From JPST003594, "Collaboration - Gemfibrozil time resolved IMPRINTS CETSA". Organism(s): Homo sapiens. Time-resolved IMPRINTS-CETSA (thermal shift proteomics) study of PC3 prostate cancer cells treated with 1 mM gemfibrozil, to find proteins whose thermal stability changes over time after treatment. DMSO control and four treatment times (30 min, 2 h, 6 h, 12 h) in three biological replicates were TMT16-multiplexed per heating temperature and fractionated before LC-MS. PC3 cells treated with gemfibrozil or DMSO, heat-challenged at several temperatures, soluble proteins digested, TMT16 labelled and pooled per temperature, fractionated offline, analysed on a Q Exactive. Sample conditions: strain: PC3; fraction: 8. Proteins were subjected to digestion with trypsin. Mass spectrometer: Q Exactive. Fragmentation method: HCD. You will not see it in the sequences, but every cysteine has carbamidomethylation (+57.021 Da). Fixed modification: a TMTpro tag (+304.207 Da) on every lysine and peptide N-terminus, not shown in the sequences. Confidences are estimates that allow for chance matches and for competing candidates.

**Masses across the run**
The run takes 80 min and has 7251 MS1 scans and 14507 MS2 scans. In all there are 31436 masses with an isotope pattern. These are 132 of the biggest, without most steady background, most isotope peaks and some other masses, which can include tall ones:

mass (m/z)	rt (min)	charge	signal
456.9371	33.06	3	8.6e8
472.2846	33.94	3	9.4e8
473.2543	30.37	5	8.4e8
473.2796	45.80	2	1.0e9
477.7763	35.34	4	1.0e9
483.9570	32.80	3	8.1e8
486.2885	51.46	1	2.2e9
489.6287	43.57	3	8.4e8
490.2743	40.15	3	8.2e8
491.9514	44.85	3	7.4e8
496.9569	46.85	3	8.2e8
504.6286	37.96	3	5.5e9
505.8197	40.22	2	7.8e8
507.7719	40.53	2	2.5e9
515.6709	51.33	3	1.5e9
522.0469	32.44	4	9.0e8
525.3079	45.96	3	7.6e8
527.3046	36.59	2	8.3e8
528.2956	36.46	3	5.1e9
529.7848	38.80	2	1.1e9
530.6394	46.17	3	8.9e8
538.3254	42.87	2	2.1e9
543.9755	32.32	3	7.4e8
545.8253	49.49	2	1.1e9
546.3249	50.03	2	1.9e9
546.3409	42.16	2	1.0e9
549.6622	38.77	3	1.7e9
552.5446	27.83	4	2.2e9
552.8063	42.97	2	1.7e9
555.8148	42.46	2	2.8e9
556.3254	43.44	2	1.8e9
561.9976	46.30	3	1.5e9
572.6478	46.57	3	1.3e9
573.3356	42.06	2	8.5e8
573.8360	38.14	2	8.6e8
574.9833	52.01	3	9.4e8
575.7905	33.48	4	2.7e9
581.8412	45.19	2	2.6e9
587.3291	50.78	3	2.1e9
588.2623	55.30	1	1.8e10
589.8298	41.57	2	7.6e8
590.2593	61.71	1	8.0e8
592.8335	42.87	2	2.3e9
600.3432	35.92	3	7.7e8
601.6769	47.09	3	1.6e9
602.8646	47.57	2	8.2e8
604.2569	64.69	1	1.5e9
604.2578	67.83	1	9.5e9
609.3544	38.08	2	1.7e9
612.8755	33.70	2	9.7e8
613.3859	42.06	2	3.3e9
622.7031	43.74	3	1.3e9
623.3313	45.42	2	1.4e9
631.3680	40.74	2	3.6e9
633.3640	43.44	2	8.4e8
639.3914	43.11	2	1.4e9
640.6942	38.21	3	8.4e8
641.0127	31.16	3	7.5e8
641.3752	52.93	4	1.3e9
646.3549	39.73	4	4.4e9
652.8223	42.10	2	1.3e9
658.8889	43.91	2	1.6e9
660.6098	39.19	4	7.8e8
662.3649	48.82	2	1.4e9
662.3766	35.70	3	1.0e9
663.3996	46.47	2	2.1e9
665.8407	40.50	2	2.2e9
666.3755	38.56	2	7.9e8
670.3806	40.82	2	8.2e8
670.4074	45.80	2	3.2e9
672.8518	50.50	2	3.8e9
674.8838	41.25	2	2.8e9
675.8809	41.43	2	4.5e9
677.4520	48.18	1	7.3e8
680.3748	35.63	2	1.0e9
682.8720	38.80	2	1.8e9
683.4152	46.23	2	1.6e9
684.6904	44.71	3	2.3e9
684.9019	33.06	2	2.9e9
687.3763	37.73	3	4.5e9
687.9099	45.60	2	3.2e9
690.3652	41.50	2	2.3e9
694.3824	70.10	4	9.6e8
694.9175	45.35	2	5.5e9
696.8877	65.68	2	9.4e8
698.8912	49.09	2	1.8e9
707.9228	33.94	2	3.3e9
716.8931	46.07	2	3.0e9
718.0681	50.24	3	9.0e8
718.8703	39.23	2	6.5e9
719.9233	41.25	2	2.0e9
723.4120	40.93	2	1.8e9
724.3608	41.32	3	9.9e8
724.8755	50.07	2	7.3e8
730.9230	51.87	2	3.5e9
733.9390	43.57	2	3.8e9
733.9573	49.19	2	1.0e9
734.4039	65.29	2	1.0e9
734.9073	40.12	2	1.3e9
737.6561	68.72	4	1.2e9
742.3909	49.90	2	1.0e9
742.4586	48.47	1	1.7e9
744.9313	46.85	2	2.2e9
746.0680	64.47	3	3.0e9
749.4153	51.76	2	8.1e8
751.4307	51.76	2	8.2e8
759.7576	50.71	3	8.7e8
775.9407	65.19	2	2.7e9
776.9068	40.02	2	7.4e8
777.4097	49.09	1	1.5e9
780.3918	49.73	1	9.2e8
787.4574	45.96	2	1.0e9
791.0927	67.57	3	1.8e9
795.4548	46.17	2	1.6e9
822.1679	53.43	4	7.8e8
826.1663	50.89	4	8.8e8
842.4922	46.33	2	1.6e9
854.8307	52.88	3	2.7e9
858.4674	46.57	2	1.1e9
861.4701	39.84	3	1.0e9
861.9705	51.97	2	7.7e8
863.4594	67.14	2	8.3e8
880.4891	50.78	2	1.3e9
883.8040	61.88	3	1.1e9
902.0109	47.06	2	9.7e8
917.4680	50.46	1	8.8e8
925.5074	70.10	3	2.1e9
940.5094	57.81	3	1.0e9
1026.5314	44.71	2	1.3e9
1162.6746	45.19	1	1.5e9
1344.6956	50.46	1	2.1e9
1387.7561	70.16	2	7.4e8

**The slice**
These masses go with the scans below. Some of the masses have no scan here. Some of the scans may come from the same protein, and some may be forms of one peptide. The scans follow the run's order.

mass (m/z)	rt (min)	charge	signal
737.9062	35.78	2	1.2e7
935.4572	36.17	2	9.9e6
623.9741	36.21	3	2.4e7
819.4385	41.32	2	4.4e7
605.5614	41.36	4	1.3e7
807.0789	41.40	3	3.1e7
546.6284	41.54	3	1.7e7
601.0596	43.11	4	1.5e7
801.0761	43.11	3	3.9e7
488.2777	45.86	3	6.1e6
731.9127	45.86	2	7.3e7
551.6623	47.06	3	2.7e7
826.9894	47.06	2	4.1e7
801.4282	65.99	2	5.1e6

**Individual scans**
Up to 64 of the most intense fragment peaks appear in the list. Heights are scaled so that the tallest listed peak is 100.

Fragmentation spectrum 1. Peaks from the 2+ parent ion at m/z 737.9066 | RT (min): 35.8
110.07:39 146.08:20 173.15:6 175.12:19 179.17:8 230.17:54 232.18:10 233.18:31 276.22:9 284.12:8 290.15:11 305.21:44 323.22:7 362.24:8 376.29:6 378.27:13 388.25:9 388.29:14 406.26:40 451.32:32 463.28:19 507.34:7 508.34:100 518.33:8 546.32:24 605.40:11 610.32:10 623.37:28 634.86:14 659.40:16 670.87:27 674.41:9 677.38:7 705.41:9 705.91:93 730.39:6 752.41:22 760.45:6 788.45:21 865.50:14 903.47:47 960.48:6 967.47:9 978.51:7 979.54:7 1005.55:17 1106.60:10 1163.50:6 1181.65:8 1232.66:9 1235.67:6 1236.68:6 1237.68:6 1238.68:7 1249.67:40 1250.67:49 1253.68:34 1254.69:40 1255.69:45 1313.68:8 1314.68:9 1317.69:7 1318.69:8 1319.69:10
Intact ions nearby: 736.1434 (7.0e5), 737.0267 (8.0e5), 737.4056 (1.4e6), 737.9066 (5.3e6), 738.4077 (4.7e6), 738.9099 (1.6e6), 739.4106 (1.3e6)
Proposed sequence: TGM(ox)LEDGK (confidence 0.99)
Protein: Peptidyl-prolyl cis-trans isomerase FKBP1A (FKBP1A, P62942) (or a close relative)
Fragment assignments: 451.32 -> y1, 508.34 -> y2, 623.37 -> y3, 752.41 -> y4, 865.50 -> y5, 406.26 -> b1, 463.28 -> b2, 610.32 -> b3, 967.47 -> b6, 1005.55 -> y7-CH4SO, 546.32 -> b3-CH4SO, 659.40 -> b4-CH4SO, 788.45 -> b5-CH4SO, 903.47 -> b6-CH4SO, 378.27 -> a1, 705.91 -> precursor-CH4SO++, 305.21 -> tag ion

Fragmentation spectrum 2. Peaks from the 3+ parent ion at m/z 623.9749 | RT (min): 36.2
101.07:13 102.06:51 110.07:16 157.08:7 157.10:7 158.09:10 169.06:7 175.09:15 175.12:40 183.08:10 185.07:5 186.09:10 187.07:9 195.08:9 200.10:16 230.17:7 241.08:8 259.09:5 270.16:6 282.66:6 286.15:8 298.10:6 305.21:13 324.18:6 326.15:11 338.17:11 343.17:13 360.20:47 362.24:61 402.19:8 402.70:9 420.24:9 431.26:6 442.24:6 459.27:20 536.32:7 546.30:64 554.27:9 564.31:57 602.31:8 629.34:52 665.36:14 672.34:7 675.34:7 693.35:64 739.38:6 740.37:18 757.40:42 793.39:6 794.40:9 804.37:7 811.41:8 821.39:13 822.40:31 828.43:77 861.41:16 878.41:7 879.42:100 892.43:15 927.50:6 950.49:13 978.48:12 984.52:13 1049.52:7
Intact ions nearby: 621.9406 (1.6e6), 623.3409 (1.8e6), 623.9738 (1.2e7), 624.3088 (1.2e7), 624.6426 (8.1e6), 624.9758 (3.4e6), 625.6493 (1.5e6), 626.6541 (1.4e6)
Proposed sequence: GW(ox)EEGVAQM(ox)SVGQR (confidence 0.90)
Protein: Peptidyl-prolyl cis-trans isomerase FKBP1A (FKBP1A, P62942)
Fragment assignments: 175.12 -> y1, 360.20 -> y3, 459.27 -> y4, 546.30 -> y5, 821.39 -> y7, 892.43 -> y8, 362.24 -> b1, 564.31 -> b2, 693.35 -> b3, 822.40 -> b4, 879.42 -> b5, 978.48 -> b6, 1049.52 -> b7, 158.09 -> y1-NH3, 286.15 -> y2-NH3, 343.17 -> y3-NH3, 442.24 -> y4-NH3, 629.34 -> y6-CH4SO, 757.40 -> y7-CH4SO, 402.19 -> y7-H2O++, 828.43 -> y8-CH4SO, 927.50 -> y9-CH4SO, 984.52 -> y10-CH4SO, 675.34 -> b3-H2O, 861.41 -> b5-H2O, 536.32 -> a2, 665.36 -> a3, 794.40 -> a4, 950.49 -> a6, 157.10 -> int. GV, 169.06 -> int. EG-H2O, 186.09 -> int. GQ, 187.07 -> int. EG, 200.10 -> int. AQ, 241.08 -> int. EE-H2O, 259.09 -> int. EE, 101.07 -> imm(Q), 102.06 -> imm(E), 305.21 -> tag ion

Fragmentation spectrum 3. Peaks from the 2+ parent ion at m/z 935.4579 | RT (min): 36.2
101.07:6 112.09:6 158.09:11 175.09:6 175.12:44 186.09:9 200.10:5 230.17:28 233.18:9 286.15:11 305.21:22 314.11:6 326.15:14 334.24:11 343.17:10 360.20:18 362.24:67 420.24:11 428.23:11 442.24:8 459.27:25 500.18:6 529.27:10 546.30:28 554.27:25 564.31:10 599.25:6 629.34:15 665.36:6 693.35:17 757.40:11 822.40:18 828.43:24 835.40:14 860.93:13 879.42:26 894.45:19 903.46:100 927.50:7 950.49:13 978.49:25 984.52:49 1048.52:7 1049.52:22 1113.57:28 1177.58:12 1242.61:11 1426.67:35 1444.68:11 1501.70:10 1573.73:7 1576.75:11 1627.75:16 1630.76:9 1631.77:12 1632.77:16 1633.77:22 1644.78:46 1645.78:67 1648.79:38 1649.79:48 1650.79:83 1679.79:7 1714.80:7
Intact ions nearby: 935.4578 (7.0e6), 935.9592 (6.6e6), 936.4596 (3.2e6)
Same neutral mass as scan 2, at another charge and at about the same time. Shared peaks include scan 2's b4, b5, b6, b7, y1, y3, y4 and y5.
Proposed sequence: GW(ox)EEGVAQM(ox)SVGQR (confidence 0.90)
Protein: Peptidyl-prolyl cis-trans isomerase FKBP1A (FKBP1A, P62942)
Fragment assignments: 175.12 -> y1, 360.20 -> y3, 459.27 -> y4, 546.30 -> y5, 1048.52 -> y10, 362.24 -> b1, 564.31 -> b2, 693.35 -> b3, 822.40 -> b4, 879.42 -> b5, 978.49 -> b6, 1049.52 -> b7, 1177.58 -> b8, 158.09 -> y1-NH3, 286.15 -> y2-NH3, 343.17 -> y3-NH3, 442.24 -> y4-NH3, 529.27 -> y5-NH3, 629.34 -> y6-CH4SO, 757.40 -> y7-CH4SO, 828.43 -> y8-CH4SO, 927.50 -> y9-CH4SO, 984.52 -> y10-CH4SO, 1113.57 -> y11-CH4SO, 1242.61 -> y12-CH4SO, 1444.68 -> y13-CH4SO, 334.24 -> a1, 665.36 -> a3, 950.49 -> a6, 903.46 -> precursor-CH4SO++, 101.07 -> imm(Q), 112.09 -> imm(R-NH3), 305.21 -> tag ion

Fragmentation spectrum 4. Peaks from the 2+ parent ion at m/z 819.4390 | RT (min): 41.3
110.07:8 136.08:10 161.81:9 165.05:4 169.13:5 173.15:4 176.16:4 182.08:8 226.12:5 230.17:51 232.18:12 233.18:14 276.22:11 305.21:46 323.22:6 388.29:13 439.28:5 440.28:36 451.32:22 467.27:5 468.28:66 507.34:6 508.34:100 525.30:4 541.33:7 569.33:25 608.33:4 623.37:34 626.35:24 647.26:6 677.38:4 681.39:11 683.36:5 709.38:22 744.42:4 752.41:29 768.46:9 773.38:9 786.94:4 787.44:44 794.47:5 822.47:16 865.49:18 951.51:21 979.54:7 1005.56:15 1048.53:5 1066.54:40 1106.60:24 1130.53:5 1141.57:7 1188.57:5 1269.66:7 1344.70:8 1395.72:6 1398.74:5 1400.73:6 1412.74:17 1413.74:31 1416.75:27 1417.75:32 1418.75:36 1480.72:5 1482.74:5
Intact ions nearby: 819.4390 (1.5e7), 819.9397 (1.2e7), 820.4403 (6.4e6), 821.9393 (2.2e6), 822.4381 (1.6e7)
Against scan 1, this peptide measures about 163.06 Da heavier. Recurring here: that scan's y1, y2, y3, y4 and y5. Shifted by that mass: that scan's b1 to 569.33 (b2 here), b2 to 626.35 (b3 here), b3 to 773.38 (b4 here), b6 to 1130.53 (b7 here).
Proposed sequence: YTGM(ox)LEDGK (confidence 0.99)
Protein: Peptidyl-prolyl cis-trans isomerase FKBP1A (FKBP1A, P62942) (or a close relative)
Fragment assignments: 451.32 -> y1, 508.34 -> y2, 623.37 -> y3, 752.41 -> y4, 865.49 -> y5, 468.28 -> b1, 569.33 -> b2, 626.35 -> b3, 773.38 -> b4, 1130.53 -> b7, 1005.56 -> y7-CH4SO, 1106.60 -> y8-CH4SO, 608.33 -> b3-H2O, 709.38 -> b4-CH4SO, 822.47 -> b5-CH4SO, 951.51 -> b6-CH4SO, 1066.54 -> b7-CH4SO, 440.28 -> a1, 541.33 -> a2, 787.44 -> precursor-CH4SO++, 136.08 -> imm(Y), 305.21 -> tag ion

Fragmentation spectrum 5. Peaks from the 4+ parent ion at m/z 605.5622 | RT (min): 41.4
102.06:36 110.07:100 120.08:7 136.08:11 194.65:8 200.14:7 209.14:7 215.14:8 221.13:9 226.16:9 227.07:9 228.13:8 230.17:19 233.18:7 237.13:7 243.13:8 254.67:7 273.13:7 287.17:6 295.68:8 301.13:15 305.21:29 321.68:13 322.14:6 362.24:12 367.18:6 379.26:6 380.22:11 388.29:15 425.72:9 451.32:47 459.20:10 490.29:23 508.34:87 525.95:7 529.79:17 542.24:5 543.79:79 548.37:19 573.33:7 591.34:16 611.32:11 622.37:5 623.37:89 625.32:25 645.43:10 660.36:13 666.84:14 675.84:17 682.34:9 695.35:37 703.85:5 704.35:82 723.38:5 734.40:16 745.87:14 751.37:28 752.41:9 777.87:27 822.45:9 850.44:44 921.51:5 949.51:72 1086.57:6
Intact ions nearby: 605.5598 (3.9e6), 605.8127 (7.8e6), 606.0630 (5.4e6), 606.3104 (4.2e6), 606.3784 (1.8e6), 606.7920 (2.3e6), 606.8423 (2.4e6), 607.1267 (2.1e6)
Relative to scan 4, this peptide measures about 781.36 Da heavier. The two peak together, so the shorter may have broken off the longer in the ion source. Recurring here: scan 4's y1, y2, y3 and y4.
Proposed sequence: GQTCVVHYTGM(ox)LEDGK (confidence 0.99)
Protein: Peptidyl-prolyl cis-trans isomerase FKBP1A (FKBP1A, P62942)
Fragment assignments: 451.32 -> y1, 226.16 -> y1++, 508.34 -> y2, 254.67 -> y2++, 623.37 -> y3, 752.41 -> y4, 362.24 -> b1, 490.29 -> b2, 591.34 -> b3, 751.37 -> b4, 850.44 -> b5, 949.51 -> b6, 1086.57 -> b7, 543.79 -> b7++, 625.32 -> b8++, 675.84 -> b9++, 704.35 -> b10++, 777.87 -> b11++, 734.40 -> y4-H2O, 573.33 -> b3-H2O, 666.84 -> b9-H2O++, 695.35 -> b10-H2O++, 723.38 -> a4, 822.45 -> a5, 921.51 -> a6, 209.14 -> int. VH-CO, 215.14 -> int. LE-CO, 237.13 -> int. VH, 243.13 -> int. LE, 273.13 -> int. HY-CO, 301.13 -> int. HY, 322.14 -> int. YTG, 459.20 -> int. HYTG, 102.06 -> imm(E), 110.07 -> imm(H), 136.08 -> imm(Y), 305.21 -> tag ion

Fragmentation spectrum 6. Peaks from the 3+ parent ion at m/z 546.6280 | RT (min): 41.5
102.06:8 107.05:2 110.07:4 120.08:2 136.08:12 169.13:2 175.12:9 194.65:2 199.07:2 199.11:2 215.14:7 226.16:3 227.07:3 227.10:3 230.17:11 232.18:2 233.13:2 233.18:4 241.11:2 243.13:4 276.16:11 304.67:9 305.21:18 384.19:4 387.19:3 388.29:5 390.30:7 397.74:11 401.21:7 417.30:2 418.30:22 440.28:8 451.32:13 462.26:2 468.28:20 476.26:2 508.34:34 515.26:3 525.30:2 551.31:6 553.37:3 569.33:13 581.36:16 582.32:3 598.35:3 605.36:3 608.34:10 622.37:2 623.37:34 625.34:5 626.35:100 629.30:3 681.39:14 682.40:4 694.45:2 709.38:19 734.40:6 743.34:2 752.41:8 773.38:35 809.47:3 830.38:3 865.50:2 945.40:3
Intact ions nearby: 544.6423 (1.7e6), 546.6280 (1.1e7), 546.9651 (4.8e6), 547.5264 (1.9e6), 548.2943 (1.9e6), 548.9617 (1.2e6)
The same neutral mass as scan 4, at another charge and at about the same time. The peaks in common include that scan's b2, b3, b4, y1, y2, y3, y4 and y5.
Proposed sequence: YTGM(ox)LEDGK (confidence 0.99)
Protein: Peptidyl-prolyl cis-trans isomerase FKBP1A (FKBP1A, P62942) (or a close relative)
Fragment assignments: 451.32 -> y1, 226.16 -> y1++, 508.34 -> y2, 623.37 -> y3, 752.41 -> y4, 865.50 -> y5, 468.28 -> b1, 569.33 -> b2, 626.35 -> b3, 773.38 -> b4, 605.36 -> y3-H2O, 734.40 -> y4-H2O, 551.31 -> b2-H2O, 608.34 -> b3-H2O, 709.38 -> b4-CH4SO, 440.28 -> a1, 598.35 -> a3, 215.14 -> int. LE-CO, 243.13 -> int. LE, 102.06 -> imm(E), 136.08 -> imm(Y), 305.21 -> tag ion

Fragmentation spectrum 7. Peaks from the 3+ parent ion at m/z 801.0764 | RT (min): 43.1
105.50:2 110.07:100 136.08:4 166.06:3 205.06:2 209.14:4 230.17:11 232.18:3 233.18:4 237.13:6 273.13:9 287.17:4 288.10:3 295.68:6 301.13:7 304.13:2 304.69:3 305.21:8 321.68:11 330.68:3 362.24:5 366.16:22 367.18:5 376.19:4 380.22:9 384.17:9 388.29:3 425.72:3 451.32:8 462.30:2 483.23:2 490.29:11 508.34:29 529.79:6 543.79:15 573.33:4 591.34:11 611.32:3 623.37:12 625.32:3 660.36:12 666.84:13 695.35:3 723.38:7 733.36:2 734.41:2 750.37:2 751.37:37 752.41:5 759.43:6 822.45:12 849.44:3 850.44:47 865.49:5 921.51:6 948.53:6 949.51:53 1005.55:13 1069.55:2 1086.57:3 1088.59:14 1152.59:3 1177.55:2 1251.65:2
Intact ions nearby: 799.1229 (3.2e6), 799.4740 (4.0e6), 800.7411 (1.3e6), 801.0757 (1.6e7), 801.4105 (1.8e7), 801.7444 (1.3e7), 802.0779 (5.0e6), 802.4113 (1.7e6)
Compared with scan 5, the neutral mass is about 18.01 Da lighter. The peaks in common include scan 5's b6, b7, b7++, b8++, y1, y2, y3 and y4. Moved by the same mass, divided by the ion's charge: that scan's b9++ to 666.84, b10++ to 695.35.
Proposed sequence: GQTCVVHYT(-h2o)GM(ox)LEDGK (confidence 0.90)
Protein: Peptidyl-prolyl cis-trans isomerase FKBP1A (FKBP1A, P62942)
Fragment assignments: 451.32 -> y1, 508.34 -> y2, 623.37 -> y3, 752.41 -> y4, 865.49 -> y5, 1069.55 -> y7, 1152.59 -> y8, 362.24 -> b1, 490.29 -> b2, 591.34 -> b3, 751.37 -> b4, 850.44 -> b5, 949.51 -> b6, 1086.57 -> b7, 543.79 -> b7++, 625.32 -> b8++, 666.84 -> b9++, 695.35 -> b10++, 734.41 -> y4-H2O, 948.53 -> y6-CH4SO, 1005.55 -> y7-CH4SO, 1088.59 -> y8-CH4SO, 1251.65 -> y9-CH4SO, 573.33 -> b3-H2O, 733.36 -> b4-H2O, 462.30 -> a2, 723.38 -> a4, 822.45 -> a5, 921.51 -> a6, 205.06 -> int. GM(ox), 209.14 -> int. VH-CO, 237.13 -> int. VH, 273.13 -> int. HY-CO, 288.10 -> int. T(-h2o)GM(ox), 301.13 -> int. HY, 304.13 -> int. YT(-h2o)G, 366.16 -> int. HYT(-h2o)-H2O, 384.17 -> int. HYT(-h2o), 483.23 -> int. VHYT(-h2o), 110.07 -> imm(H), 136.08 -> imm(Y), 305.21 -> tag ion

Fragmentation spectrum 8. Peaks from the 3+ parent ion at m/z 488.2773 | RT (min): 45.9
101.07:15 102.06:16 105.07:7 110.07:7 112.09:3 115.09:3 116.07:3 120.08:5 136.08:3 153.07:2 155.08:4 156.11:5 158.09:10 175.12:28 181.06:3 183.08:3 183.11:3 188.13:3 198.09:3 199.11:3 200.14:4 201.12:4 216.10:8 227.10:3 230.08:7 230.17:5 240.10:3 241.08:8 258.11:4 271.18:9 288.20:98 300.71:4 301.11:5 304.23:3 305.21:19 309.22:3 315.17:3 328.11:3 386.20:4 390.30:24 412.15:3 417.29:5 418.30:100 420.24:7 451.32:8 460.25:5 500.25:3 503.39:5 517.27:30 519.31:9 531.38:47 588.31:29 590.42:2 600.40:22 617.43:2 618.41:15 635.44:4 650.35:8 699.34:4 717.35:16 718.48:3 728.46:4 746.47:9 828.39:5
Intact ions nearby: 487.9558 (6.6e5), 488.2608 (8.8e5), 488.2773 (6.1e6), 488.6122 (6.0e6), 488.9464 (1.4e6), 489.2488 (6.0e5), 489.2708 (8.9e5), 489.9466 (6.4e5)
Proposed sequence: LLSQEAGGDLR (confidence 0.99)
Protein: Integrin alpha-3 (ITGA3, P26006)
Fragment assignments: 175.12 -> y1, 288.20 -> y2, 460.25 -> y4, 517.27 -> y5, 588.31 -> y6, 717.35 -> y7, 418.30 -> b1, 531.38 -> b2, 618.41 -> b3, 746.47 -> b4, 158.09 -> y1-NH3, 271.18 -> y2-NH3, 386.20 -> y3-NH3, 500.25 -> y5-NH3, 699.34 -> y7-H2O, 828.39 -> y8-NH3, 600.40 -> b3-H2O, 728.46 -> b4-H2O, 390.30 -> a1, 503.39 -> a2, 590.42 -> a3, 718.48 -> a4, 183.11 -> int. LS-H2O, 198.09 -> int. SQ-H2O, 201.12 -> int. LS, 216.10 -> int. SQ, 230.08 -> int. GGD, 240.10 -> int. QE-H2O, 258.11 -> int. QE, 301.11 -> int. AGGD, 101.07 -> imm(Q), 102.06 -> imm(E), 112.09 -> imm(R-NH3), 305.21 -> tag ion

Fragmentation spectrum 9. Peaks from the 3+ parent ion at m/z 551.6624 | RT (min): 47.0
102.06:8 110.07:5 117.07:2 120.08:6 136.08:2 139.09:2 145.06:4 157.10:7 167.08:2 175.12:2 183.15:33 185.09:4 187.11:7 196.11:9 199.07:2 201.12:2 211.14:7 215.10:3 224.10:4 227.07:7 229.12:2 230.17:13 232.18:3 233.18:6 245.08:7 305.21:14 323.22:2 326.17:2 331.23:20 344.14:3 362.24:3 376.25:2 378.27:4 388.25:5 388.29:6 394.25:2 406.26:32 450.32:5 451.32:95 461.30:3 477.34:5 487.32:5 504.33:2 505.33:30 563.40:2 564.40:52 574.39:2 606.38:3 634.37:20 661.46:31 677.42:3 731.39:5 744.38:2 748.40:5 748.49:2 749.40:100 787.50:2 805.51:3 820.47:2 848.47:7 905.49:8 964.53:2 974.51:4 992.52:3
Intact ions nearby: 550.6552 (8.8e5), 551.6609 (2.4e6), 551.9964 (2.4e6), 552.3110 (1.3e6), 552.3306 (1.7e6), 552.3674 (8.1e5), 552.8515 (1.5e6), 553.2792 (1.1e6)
Proposed sequence: TVEDVGSPLK (confidence 0.99)
Protein: Integrin alpha-3 (ITGA3, P26006)
Fragment assignments: 451.32 -> y1, 564.40 -> y2, 661.46 -> y3, 331.23 -> y3++, 748.49 -> y4, 805.51 -> y5, 406.26 -> b1, 505.33 -> b2, 634.37 -> b3, 749.40 -> b4, 848.47 -> b5, 905.49 -> b6, 992.52 -> b7, 787.50 -> y5-H2O, 394.25 -> y5-H2O++, 487.32 -> b2-H2O, 731.39 -> b4-H2O, 974.51 -> b7-H2O, 378.27 -> a1, 477.34 -> a2, 606.38 -> a3, 820.47 -> a5, 964.53 -> a7, 117.07 -> int. GS-CO, 145.06 -> int. GS, 157.10 -> int. VG, 167.08 -> int. SP-H2O, 183.15 -> int. PL-CO, 185.09 -> int. SP, 187.11 -> int. DV-CO, 201.12 -> int. VE-CO, 211.14 -> int. PL, 215.10 -> int. DV, 227.07 -> int. ED-H2O, 229.12 -> int. VE, 245.08 -> int. ED, 344.14 -> int. VED, 102.06 -> imm(E), 305.21 -> tag ion

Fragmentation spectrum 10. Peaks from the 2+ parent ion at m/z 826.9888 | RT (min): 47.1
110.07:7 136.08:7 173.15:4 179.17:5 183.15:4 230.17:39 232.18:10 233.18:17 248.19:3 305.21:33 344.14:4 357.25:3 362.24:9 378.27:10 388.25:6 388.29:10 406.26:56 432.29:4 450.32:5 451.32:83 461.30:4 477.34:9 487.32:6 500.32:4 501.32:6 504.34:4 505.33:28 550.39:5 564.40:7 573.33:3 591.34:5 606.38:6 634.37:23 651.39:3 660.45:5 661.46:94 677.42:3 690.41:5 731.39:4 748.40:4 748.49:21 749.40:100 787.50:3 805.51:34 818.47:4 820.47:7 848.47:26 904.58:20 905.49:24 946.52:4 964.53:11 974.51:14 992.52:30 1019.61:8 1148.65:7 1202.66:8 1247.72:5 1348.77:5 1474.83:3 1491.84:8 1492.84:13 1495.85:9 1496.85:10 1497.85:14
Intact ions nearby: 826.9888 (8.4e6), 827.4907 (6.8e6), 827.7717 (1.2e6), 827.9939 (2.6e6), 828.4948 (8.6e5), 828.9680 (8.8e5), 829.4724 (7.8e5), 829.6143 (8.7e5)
The same neutral mass as scan 9, at another charge and at about the same time. The peaks in common include scan 9's b5, b6, b7, y1, y2, y3, y4 and y5.
Proposed sequence: TVEDVGSPLK (confidence 0.99)
Protein: Integrin alpha-3 (ITGA3, P26006)
Fragment assignments: 451.32 -> y1, 564.40 -> y2, 661.46 -> y3, 748.49 -> y4, 805.51 -> y5, 904.58 -> y6, 1019.61 -> y7, 1148.65 -> y8, 1247.72 -> y9, 406.26 -> b1, 505.33 -> b2, 634.37 -> b3, 749.40 -> b4, 848.47 -> b5, 905.49 -> b6, 992.52 -> b7, 1202.66 -> b9, 787.50 -> y5-H2O, 487.32 -> b2-H2O, 731.39 -> b4-H2O, 974.51 -> b7-H2O, 378.27 -> a1, 477.34 -> a2, 606.38 -> a3, 820.47 -> a5, 964.53 -> a7, 818.47 -> precursor-NH3++, 344.14 -> int. VED, 305.21 -> tag ion

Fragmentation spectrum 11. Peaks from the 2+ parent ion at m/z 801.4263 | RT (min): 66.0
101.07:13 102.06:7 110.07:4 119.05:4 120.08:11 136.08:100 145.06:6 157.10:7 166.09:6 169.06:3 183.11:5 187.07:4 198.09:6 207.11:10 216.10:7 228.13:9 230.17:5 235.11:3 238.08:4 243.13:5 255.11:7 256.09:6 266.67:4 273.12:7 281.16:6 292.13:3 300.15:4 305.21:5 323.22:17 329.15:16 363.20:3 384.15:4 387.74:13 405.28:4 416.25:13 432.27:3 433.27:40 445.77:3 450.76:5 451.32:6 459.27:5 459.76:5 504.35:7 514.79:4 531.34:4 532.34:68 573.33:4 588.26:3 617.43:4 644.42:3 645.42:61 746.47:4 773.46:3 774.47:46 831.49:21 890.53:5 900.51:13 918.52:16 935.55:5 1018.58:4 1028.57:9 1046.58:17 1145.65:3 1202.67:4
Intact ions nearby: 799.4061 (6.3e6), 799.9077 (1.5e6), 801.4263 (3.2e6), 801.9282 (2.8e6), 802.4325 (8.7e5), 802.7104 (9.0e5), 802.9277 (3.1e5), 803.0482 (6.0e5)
Proposed sequence: QVLEGSQVGAYF (confidence 0.99)
Protein: Integrin alpha-3 (ITGA3, P26006)
Fragment assignments: 166.09 -> y1, 329.15 -> y2, 433.27 -> b1, 532.34 -> b2, 645.42 -> b3, 774.47 -> b4, 831.49 -> b5, 918.52 -> b6, 1046.58 -> b7, 1145.65 -> b8, 1202.67 -> b9, 900.51 -> b6-H2O, 1028.57 -> b7-H2O, 405.28 -> a1, 504.35 -> a2, 617.43 -> a3, 746.47 -> a4, 890.53 -> a6, 1018.58 -> a7, 145.06 -> int. GS, 157.10 -> int. VG, 169.06 -> int. EG-H2O, 187.07 -> int. EG, 198.09 -> int. SQ-H2O, 207.11 -> int. AY-CO, 216.10 -> int. SQ, 228.13 -> int. QV, 235.11 -> int. AY, 243.13 -> int. LE, 255.11 -> int. GSQ-H2O, 273.12 -> int. GSQ, 292.13 -> int. GAY, 300.15 -> int. LEG, 101.07 -> imm(Q), 102.06 -> imm(E), 120.08 -> imm(F), 136.08 -> imm(Y), 305.21 -> tag ion

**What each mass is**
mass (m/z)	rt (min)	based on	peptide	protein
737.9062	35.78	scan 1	TGM(ox)LEDGK	FKBP1A (or a close relative)
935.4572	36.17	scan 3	GW(ox)EEGVAQM(ox)SVGQR	FKBP1A
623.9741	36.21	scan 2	GW(ox)EEGVAQM(ox)SVGQR	FKBP1A
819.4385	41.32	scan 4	YTGM(ox)LEDGK	FKBP1A (or a close relative)
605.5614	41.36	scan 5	GQTCVVHYTGM(ox)LEDGK	FKBP1A
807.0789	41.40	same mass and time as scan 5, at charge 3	GQTCVVHYTGM(ox)LEDGK	FKBP1A
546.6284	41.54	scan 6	YTGM(ox)LEDGK	FKBP1A (or a close relative)
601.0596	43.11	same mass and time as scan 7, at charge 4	GQTCVVHYT(-h2o)GM(ox)LEDGK	FKBP1A
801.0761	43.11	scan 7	GQTCVVHYT(-h2o)GM(ox)LEDGK	FKBP1A
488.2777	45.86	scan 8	LLSQEAGGDLR	ITGA3
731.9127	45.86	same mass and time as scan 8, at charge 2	LLSQEAGGDLR	ITGA3
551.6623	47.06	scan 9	TVEDVGSPLK	ITGA3
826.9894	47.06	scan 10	TVEDVGSPLK	ITGA3
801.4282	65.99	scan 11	QVLEGSQVGAYF	ITGA3

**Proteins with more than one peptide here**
- Scans 1, 2, 3, 4, 5, 6 and 7: 4 peptides of Peptidyl-prolyl cis-trans isomerase FKBP1A (FKBP1A, P62942). These scans cover residues 20-35 and 59-72 of its 108 residues. 2 of the peptides could also come from a close relative.
- Scans 8, 9, 10 and 11: 3 peptides of Integrin alpha-3 (ITGA3, P26006). These scans cover residues 283-293, 296-307 and 787-796 of its 1051 residues.